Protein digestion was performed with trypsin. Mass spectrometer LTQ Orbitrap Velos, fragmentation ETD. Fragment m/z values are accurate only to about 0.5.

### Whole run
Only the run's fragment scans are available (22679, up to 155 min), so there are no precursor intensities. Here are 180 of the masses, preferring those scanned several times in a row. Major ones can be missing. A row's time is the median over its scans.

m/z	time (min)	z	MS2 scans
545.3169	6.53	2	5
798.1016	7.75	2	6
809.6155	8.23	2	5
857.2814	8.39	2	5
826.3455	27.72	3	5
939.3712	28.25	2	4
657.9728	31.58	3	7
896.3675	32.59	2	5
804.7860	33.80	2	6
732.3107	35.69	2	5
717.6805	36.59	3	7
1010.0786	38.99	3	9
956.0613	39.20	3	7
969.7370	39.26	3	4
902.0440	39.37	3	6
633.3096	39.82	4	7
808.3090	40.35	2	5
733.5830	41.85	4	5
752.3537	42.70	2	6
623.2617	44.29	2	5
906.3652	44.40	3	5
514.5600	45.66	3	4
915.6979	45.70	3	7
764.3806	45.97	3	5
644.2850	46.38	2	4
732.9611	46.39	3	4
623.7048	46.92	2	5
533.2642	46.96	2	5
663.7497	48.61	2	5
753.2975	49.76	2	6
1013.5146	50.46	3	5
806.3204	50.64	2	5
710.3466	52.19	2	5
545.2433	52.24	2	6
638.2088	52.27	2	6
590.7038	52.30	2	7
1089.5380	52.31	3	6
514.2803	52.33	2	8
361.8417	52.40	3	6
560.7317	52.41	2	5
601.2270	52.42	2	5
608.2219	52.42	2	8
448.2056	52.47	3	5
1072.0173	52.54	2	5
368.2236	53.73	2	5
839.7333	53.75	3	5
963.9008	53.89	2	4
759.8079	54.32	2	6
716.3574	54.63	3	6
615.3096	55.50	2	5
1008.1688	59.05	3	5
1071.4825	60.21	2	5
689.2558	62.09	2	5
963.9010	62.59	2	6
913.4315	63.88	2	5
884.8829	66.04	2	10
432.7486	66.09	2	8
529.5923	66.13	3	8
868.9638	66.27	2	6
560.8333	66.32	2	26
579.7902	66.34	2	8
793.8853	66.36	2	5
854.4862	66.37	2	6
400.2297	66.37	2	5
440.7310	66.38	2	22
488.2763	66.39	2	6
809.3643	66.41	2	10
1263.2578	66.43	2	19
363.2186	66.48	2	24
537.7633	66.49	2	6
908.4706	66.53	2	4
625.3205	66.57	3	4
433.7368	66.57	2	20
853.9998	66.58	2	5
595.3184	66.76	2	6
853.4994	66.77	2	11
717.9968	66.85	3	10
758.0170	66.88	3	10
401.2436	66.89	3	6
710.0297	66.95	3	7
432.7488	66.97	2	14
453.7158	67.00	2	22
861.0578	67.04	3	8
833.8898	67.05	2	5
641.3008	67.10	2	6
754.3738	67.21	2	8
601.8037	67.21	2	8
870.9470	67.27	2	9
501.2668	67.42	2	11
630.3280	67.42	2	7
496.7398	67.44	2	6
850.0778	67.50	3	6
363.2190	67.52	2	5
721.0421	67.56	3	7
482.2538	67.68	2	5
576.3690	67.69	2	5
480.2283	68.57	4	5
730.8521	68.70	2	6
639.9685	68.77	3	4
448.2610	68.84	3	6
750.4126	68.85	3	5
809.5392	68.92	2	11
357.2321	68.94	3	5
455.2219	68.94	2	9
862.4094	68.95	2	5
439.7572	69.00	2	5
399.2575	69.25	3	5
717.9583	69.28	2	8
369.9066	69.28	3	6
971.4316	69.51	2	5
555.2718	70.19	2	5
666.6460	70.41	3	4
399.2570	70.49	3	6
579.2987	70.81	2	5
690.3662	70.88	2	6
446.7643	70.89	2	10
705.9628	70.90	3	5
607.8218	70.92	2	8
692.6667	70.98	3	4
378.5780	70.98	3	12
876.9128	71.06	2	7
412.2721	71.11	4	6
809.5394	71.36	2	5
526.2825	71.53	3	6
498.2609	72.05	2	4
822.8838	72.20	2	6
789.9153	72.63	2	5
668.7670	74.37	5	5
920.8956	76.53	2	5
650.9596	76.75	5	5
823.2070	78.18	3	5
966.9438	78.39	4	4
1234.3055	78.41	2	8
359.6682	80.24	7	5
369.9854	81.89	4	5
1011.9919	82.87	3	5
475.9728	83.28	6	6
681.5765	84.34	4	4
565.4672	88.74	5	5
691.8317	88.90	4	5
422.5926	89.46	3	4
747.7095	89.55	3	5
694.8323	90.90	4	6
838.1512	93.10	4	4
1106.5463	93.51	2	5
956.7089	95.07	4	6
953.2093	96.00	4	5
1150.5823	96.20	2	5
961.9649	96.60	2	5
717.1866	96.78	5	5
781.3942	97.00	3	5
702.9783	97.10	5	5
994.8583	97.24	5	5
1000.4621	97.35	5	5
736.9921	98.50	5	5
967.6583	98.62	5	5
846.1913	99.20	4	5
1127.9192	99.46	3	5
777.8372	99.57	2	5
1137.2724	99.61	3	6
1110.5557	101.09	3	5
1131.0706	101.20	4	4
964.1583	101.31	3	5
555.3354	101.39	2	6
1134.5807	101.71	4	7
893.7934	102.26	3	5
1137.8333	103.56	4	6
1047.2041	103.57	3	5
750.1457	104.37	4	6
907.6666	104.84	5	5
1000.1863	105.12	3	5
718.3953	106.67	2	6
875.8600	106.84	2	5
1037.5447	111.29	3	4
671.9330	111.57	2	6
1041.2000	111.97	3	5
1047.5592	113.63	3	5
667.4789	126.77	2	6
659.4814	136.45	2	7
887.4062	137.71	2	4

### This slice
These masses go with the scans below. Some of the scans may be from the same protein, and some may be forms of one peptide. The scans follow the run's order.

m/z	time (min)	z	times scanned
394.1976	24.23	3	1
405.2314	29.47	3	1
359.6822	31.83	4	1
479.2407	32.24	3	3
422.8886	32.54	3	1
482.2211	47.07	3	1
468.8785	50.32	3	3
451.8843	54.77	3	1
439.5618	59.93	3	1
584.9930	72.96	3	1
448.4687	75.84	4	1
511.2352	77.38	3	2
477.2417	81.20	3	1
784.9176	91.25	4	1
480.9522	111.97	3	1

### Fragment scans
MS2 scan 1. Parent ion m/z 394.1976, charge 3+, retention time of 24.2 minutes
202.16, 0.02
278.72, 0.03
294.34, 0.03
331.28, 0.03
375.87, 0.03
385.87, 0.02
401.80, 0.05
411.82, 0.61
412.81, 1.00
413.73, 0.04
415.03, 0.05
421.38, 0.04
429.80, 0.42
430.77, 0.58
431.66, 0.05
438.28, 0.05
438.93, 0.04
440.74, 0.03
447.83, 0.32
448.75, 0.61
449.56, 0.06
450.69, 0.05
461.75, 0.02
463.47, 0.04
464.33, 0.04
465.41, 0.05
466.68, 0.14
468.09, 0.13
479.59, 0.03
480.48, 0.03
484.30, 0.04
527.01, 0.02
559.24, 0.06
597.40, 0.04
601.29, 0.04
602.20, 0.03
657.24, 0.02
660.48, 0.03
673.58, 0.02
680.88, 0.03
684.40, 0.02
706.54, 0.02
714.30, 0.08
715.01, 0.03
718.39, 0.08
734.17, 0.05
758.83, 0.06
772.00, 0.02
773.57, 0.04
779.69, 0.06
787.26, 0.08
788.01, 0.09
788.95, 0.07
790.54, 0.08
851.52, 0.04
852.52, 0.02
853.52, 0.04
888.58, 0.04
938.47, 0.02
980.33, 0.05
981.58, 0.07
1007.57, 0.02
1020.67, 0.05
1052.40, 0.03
Peptide call: EM[Oxidation]VAHLHEAK (probable, 90%)
Peaks accounted for: z4 at 468.09 | z6 +HL at 718.39 | c6 at 714.30

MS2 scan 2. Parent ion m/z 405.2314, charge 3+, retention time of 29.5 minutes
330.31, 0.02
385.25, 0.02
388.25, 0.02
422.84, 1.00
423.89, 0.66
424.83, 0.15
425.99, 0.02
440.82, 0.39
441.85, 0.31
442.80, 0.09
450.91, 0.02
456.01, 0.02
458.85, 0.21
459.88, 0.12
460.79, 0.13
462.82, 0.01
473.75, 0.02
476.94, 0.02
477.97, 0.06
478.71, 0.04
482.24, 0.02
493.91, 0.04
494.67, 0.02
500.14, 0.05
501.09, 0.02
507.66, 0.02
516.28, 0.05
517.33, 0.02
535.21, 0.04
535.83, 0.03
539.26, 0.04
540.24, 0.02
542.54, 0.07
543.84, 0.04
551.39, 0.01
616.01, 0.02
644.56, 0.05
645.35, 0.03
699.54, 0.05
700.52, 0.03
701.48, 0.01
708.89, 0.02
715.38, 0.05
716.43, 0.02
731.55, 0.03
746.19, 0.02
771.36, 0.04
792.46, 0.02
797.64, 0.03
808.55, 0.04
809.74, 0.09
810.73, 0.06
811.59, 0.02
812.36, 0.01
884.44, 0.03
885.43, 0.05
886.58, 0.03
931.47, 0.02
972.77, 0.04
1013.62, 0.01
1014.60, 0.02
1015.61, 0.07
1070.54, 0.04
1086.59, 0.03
Peptide call: KRPTAQWQAK (probable, 90%)
Peaks accounted for: z4 at 516.28 | z6 +AQ at 715.38

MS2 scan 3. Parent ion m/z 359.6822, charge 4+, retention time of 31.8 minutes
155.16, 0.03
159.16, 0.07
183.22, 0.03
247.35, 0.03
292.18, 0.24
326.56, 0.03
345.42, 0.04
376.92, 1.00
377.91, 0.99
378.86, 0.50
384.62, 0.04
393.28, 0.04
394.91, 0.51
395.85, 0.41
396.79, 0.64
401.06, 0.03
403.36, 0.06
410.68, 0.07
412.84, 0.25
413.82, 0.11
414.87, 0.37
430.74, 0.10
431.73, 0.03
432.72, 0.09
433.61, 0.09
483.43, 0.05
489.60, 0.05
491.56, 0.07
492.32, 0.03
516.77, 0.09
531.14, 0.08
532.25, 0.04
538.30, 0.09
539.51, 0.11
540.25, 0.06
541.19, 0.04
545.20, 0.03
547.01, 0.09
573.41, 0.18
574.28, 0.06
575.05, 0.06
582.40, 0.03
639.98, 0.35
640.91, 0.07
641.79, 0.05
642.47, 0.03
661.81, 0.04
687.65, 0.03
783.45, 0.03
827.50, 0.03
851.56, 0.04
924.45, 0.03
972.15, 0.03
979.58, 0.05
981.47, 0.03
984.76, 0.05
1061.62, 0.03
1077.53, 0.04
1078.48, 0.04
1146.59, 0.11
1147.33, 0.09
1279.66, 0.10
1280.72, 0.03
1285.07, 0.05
Peptide call: HHYSKPPLDDAR (probable, 90%)
Peaks accounted for: z1 +R at 159.16 | c1 +H at 155.16 | c2 +H at 292.18 | c7++ at 432.72 | c9++ +LD at 547.01 | c11++ +DA at 639.98 | z5 or z10++ at 573.41

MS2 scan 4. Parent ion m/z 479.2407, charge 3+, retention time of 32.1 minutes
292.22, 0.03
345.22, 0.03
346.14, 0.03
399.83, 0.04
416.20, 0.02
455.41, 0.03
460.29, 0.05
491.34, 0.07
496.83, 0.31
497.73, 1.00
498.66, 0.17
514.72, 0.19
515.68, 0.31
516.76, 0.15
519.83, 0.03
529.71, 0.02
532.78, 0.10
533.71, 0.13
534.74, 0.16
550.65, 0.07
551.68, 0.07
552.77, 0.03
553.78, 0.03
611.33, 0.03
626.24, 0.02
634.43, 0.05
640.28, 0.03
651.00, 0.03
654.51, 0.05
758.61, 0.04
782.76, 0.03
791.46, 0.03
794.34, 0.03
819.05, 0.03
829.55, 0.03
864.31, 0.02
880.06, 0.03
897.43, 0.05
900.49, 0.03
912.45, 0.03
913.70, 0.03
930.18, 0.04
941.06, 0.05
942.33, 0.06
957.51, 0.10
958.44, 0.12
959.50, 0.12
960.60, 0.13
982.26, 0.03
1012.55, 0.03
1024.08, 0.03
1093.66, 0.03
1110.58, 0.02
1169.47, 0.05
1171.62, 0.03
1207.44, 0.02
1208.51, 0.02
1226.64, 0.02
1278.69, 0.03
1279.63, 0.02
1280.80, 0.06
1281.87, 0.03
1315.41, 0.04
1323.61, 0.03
Peptide call: HHYSKPPLDDAR (probable, 90%)
Peaks accounted for: c2 +HH at 292.22 | c11 at 1278.69

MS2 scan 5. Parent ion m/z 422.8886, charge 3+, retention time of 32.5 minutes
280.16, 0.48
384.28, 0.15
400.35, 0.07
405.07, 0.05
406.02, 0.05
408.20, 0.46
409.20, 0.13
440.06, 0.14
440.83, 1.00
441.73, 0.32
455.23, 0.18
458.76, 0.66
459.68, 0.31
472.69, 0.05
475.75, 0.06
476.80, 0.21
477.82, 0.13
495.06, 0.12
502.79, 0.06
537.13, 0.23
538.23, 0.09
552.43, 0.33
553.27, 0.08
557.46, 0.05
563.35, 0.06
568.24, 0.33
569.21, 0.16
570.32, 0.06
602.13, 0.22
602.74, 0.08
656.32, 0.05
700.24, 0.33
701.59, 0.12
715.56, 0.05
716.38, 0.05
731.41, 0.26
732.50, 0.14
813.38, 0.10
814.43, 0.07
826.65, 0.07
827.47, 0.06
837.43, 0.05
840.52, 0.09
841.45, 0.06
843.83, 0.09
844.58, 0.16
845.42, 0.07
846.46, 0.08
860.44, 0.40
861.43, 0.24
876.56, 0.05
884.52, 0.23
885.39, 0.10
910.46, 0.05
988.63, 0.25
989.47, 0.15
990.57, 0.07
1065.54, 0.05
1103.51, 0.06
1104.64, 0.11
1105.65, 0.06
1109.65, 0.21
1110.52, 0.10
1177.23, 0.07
Peptide call: M[Oxidation]DKEYLAKPR (confident, 99%)
Peaks accounted for: z3 +KPR at 384.28 | z4 +A at 455.23 | z5 +L at 568.24 | z6 +Y at 731.41 | z7 +E at 860.44 | z8 +K at 988.63 | z8++ at 495.06 | z9 +D at 1103.51 | z9++ at 552.43 | c2 +M[Oxidation]D at 280.16 | c3 +K at 408.20 | c4 +E at 537.13 | c5 +Y at 700.24 | c6 +L at 813.38 | c7 +A at 884.52 | c9 +KP at 1109.65

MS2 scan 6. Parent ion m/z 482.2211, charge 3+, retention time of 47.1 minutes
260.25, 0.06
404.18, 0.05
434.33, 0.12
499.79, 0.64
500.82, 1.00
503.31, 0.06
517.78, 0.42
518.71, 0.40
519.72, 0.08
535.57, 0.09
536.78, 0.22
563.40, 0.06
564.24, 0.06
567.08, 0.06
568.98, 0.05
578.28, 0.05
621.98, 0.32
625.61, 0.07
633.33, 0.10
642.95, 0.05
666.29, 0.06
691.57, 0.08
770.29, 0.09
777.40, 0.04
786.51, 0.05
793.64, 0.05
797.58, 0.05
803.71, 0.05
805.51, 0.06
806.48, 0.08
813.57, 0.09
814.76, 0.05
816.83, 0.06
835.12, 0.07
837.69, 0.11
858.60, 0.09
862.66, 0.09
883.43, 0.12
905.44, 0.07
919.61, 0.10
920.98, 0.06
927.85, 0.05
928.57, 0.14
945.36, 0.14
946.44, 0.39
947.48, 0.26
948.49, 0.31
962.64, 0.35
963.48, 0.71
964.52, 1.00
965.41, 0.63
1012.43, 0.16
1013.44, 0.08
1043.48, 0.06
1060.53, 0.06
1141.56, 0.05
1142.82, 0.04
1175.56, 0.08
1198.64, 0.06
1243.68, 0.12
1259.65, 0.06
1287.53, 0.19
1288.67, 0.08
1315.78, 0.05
Peptide call: DASINDHIEQM[Oxidation]R (probable, 90%)
Peaks accounted for: z3 +QM[Oxidation]R at 434.33 | z6 +HIE at 813.57 | z7 +D at 928.57 | z10++ +SIN at 621.98 | c4 at 404.18 | c6 +ND at 633.33 | c7 +H at 770.29 | c8 +I at 883.43 | c9 +E at 1012.43 | c11 +QM[Oxidation] at 1287.53

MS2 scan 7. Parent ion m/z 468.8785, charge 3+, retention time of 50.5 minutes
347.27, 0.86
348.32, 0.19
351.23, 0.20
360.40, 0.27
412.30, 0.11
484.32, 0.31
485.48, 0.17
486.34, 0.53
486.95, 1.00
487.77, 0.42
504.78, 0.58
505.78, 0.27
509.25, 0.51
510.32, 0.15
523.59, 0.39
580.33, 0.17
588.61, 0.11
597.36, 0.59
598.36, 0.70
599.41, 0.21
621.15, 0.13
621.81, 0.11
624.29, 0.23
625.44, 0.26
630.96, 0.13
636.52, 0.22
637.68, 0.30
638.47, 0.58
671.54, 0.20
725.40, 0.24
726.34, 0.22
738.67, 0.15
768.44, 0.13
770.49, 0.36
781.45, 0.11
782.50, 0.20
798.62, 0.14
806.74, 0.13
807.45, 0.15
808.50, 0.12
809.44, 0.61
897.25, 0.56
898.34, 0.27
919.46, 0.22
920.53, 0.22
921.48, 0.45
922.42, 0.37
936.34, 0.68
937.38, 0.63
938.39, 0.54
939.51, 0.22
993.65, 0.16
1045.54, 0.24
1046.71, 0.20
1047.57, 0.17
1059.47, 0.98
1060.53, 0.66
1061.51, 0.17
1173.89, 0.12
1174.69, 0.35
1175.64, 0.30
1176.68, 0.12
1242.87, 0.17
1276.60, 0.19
Peptide call: M[Oxidation]WGTDGQLHDTK (confident, 99%)
Peaks accounted for: z3 +DTK at 347.27 | z4 +H at 484.32 | z5 +L at 597.36 | z6 +Q at 725.40 | z7 +G at 782.50 | c2 +M[Oxidation]W at 351.23 | c4 +GT at 509.25 | c5 +D at 624.29 | c7 +GQ at 809.44 | c8 +L at 922.42 | c9 +H at 1059.47 | c10 +D at 1174.69 | c11++ +T at 638.47

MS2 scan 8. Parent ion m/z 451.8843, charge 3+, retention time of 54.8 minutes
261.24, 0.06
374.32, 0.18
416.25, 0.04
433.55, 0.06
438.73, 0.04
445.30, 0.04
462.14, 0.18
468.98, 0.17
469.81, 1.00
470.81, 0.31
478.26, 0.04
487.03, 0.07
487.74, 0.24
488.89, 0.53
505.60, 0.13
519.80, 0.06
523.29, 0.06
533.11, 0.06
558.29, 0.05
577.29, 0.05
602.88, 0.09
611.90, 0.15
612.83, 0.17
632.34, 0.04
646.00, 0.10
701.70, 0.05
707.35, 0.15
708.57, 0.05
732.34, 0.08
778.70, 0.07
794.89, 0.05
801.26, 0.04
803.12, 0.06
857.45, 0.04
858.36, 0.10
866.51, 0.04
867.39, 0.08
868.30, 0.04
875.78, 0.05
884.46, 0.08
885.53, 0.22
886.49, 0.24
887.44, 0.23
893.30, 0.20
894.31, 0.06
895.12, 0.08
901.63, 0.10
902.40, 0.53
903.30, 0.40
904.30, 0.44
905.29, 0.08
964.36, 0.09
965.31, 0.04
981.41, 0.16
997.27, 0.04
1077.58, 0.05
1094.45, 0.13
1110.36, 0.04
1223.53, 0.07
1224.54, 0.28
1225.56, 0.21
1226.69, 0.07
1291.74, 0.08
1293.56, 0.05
Peptide call: DKLDAM[Oxidation]ADALM[Oxidation]K (confident, 99%)
Peaks accounted for: z4 at 462.14 | z5 +D at 577.29 | z9 at 981.41 | z10 +L at 1094.45 | z11++ +K at 611.90 | c2 +DK at 261.24 | c3 +L at 374.32 | c4 +D at 488.89 | c6 +AM[Oxidation] at 707.35 | c8 +AD at 893.30 | c9 +A at 964.36 | c10 +L at 1077.58 | c11 +M[Oxidation] at 1224.54 | c11++ at 612.83

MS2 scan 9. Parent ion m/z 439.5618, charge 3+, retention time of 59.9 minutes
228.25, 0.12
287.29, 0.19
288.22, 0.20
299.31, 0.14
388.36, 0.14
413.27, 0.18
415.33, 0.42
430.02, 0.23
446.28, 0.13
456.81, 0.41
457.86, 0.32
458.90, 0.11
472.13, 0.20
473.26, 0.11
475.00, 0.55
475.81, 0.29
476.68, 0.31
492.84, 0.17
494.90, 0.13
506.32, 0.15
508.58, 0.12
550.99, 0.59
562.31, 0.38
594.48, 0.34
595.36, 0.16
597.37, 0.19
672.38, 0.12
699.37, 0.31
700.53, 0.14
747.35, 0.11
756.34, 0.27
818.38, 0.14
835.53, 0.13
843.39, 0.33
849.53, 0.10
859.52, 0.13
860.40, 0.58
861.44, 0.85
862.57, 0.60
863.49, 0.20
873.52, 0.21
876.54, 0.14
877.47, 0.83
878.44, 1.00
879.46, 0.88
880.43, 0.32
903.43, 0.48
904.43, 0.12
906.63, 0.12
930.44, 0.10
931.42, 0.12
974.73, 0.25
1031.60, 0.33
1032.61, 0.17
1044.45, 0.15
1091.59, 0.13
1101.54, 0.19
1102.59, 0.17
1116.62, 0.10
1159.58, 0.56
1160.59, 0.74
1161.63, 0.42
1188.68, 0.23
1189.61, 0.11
Peptide call: LSGLSSHFGQQR (confident, 99%)
Peaks accounted for: z3 +QQR at 415.33 | z4 +G at 472.13 | z6 +HF at 756.34 | z7 +S at 843.39 | z8 +S at 930.44 | z10++ +GL at 550.99 | z11++ +S at 594.48 | c4 at 388.36 | c6 +SS at 562.31 | c7 +H at 699.37 | c9 +FG at 903.43 | c10 +Q at 1031.60 | c11 +Q at 1159.58

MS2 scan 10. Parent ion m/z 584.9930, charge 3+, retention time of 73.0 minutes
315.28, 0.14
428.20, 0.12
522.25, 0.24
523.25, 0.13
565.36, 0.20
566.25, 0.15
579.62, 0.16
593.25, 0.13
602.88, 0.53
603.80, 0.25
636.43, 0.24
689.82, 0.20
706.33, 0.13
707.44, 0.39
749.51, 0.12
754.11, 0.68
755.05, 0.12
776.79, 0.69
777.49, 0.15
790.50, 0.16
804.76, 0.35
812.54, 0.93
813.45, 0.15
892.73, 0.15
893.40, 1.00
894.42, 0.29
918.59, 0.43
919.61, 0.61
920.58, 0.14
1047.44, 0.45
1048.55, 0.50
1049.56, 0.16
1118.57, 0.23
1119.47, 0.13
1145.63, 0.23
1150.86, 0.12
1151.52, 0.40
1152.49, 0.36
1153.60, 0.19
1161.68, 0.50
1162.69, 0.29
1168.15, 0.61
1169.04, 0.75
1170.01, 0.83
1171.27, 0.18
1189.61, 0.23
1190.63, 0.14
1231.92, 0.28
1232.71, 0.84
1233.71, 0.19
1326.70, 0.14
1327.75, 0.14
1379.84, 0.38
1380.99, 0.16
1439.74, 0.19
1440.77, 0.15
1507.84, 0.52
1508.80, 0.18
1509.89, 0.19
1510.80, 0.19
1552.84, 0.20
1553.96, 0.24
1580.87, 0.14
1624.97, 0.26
Peptide call: ETQFALEGKPAHIIAK (confident, 99%)
Peaks accounted for: z3 +IAK at 315.28 | z4 +I at 428.20 | z5 +H at 565.36 | z6 +A at 636.43 | z9 +GKP at 918.59 | z10 +E at 1047.44 | z12 +AL at 1231.92 | z13++ +F at 689.82 | z14++ +Q at 754.11 | z15++ +T at 804.76 | c6 at 707.44 | c8 +EG at 893.40 | c10 +KP at 1118.57 | c11 +A at 1189.61 | c12 +H at 1326.70 | c13 +I at 1439.74 | c14 +I at 1552.84 | c14++ at 776.79 | c15++ +A at 812.54

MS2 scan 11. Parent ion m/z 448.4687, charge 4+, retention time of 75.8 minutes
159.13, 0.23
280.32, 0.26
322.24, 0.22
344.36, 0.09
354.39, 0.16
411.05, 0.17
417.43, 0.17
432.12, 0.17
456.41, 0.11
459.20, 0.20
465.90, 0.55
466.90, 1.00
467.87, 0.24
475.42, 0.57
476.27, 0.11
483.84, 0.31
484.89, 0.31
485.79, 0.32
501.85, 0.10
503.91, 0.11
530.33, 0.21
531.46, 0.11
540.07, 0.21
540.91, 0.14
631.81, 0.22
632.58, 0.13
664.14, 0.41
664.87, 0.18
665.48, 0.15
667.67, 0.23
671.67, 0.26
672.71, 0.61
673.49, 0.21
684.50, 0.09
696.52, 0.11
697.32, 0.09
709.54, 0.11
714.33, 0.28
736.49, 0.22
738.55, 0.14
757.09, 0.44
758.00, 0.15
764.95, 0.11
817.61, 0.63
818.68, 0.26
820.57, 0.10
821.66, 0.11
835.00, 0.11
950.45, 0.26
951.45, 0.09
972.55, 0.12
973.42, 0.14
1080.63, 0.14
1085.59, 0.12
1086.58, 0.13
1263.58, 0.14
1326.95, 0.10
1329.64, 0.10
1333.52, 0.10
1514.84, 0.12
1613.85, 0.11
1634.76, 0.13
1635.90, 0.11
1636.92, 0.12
Peptide call: YVHLSPEELM[Oxidation]THYR (confident, 99%)
Peaks accounted for: z1 +R at 159.13 | z2 +Y at 322.24 | z3 +H at 459.20 | z6 +LM[Oxidation]T at 820.57 | z7++ +E at 475.42 | z8++ +E at 540.07 | z10++ +SP at 631.81 | z12++ +HL at 757.09 | c2 +YV at 280.32 | c3 +H at 417.43 | c4 +L at 530.33 | c6 +SP at 714.33 | c8 +EE at 972.55 | c9 +L at 1085.59 | c11 +M[Oxidation]T at 1333.52 | c11++ at 667.67 | c13++ +HY at 817.61

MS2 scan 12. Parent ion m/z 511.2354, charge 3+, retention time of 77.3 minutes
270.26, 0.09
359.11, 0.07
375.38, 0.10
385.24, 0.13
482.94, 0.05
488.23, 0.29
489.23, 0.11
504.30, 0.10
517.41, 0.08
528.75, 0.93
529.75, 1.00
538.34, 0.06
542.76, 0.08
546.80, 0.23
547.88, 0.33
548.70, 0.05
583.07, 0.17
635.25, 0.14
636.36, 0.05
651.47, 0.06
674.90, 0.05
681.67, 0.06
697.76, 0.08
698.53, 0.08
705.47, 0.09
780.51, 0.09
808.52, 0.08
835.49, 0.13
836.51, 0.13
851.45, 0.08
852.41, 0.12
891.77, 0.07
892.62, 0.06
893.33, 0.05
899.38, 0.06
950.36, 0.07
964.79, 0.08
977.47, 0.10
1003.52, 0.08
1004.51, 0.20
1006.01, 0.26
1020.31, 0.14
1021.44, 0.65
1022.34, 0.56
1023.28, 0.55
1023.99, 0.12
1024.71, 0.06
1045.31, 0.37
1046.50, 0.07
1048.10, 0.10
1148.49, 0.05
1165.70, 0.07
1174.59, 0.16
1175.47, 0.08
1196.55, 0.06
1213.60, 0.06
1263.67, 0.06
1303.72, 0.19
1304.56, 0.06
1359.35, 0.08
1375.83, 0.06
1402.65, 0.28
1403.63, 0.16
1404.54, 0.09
Peptide call: HDDVVDAEFEEVK (confident, 99%)
Peaks accounted for: z4 at 488.23 | z5 +F at 635.25 | z7 +AE at 835.49 | z8 +D at 950.36 | z10 +VV at 1148.49 | z11 +D at 1263.67 | c2 +HD at 270.26 | c3 +D at 385.24 | c9 at 1045.31 | c10 +E at 1174.59 | c11 +E at 1303.72 | c12 +V at 1402.65 | y10++ or c5 at 583.07

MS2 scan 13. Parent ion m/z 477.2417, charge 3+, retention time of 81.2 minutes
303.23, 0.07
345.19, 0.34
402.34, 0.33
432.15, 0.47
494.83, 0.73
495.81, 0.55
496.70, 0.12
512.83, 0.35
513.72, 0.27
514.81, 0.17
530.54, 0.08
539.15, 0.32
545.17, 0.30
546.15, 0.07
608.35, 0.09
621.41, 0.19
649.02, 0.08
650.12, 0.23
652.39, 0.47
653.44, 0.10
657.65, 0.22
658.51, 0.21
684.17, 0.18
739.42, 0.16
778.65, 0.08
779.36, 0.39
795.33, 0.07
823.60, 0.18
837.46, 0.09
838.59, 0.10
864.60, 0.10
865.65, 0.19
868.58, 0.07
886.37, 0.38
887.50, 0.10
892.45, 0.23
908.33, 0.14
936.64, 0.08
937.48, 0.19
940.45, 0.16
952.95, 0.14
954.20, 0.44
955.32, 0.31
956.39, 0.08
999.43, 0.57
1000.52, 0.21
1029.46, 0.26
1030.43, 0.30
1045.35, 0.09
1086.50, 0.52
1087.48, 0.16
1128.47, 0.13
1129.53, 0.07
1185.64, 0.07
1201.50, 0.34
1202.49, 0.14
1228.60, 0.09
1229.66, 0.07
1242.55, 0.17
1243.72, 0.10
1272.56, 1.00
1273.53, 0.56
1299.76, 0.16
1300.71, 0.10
Peptide call: DGLVHISM[Oxidation]LSDAR (confident, 99%)
Peaks accounted for: z3 +DAR at 345.19 | z4 +S at 432.15 | z5 +L at 545.17 | z7 +SM[Oxidation] at 779.36 | z8 +I at 892.45 | z9 +H at 1029.46 | z10 +V at 1128.47 | z11++ +L at 621.41 | z12++ +G at 650.12 | c3 +DGL at 303.23 | c4 +V at 402.34 | c5 +H at 539.15 | c6 +I at 652.39 | c7 +S at 739.42 | c8 +M[Oxidation] at 886.37 | c9 +L at 999.43 | c10 +S at 1086.50 | c11 +D at 1201.50 | c12 +A at 1272.56

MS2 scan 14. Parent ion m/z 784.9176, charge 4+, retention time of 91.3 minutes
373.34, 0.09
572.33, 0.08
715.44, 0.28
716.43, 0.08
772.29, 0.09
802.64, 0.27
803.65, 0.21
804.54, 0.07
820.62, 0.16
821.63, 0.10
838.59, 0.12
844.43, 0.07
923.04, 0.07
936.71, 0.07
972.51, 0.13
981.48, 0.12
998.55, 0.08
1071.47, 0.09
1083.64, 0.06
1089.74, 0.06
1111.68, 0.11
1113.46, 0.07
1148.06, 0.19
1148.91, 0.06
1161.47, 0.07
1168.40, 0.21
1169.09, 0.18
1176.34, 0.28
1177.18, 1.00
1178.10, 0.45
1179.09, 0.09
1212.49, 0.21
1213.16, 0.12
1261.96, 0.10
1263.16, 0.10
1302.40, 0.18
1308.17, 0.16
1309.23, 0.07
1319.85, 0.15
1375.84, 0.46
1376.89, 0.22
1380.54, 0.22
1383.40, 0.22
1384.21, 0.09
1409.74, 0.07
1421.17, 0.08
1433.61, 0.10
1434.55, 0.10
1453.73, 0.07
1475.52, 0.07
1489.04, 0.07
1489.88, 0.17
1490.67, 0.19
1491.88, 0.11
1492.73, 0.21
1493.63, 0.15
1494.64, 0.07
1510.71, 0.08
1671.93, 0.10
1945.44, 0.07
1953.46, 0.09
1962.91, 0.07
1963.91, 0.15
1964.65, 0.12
Peptide call: SGQVKPTAGEHAIDAALHAGVLQPAEAQTLR (probable, 90%)
Peaks accounted for: z3 +TLR at 373.34 | z5 +AQ at 572.33 | z7 +AE at 772.29 | z22++ at 1148.06 | z24++ +AG at 1212.49 | c7 at 715.44 | c10 +AGE at 972.51 | c22++ at 1071.47 | c29++ at 1433.61 | c28++ or y27++ at 1383.40 | y14 or c30++ at 1490.67

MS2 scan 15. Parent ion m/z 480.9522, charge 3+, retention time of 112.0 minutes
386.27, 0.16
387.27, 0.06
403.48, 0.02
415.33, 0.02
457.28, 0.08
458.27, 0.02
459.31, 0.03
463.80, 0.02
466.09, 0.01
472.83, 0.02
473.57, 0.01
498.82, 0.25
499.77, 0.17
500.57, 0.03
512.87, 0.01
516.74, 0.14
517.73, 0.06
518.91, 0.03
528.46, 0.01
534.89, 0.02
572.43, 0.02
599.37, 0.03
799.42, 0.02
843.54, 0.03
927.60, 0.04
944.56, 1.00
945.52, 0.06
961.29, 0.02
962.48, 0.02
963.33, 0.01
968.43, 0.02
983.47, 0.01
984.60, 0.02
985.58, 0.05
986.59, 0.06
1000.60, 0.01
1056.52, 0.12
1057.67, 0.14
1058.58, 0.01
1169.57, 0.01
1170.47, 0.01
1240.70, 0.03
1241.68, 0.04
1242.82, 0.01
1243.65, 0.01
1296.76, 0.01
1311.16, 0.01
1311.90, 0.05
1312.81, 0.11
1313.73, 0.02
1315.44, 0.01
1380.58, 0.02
Peptide call: SLLQLAAEAAALAAK (confident, 99%)
Peaks accounted for: z4 at 386.27 | z5 +A at 457.28 | z7 +AA at 599.37 | c4 at 459.31 | c8 at 843.54 | c10 +AA at 985.58 | c11 +A at 1056.52

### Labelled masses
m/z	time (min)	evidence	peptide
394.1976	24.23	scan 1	EM[Oxidation]VAHLHEAK
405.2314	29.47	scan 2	KRPTAQWQAK
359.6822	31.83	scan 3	HHYSKPPLDDAR
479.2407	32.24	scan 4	HHYSKPPLDDAR
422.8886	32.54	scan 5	M[Oxidation]DKEYLAKPR
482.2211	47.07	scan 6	DASINDHIEQM[Oxidation]R
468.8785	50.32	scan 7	M[Oxidation]WGTDGQLHDTK
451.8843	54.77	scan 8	DKLDAM[Oxidation]ADALM[Oxidation]K
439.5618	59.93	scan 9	LSGLSSHFGQQR
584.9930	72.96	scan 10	ETQFALEGKPAHIIAK
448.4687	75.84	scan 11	YVHLSPEELM[Oxidation]THYR
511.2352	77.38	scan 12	HDDVVDAEFEEVK
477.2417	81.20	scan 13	DGLVHISM[Oxidation]LSDAR
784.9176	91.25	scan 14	SGQVKPTAGEHAIDAALHAGVLQPAEAQTLR
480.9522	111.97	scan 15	SLLQLAAEAAALAAK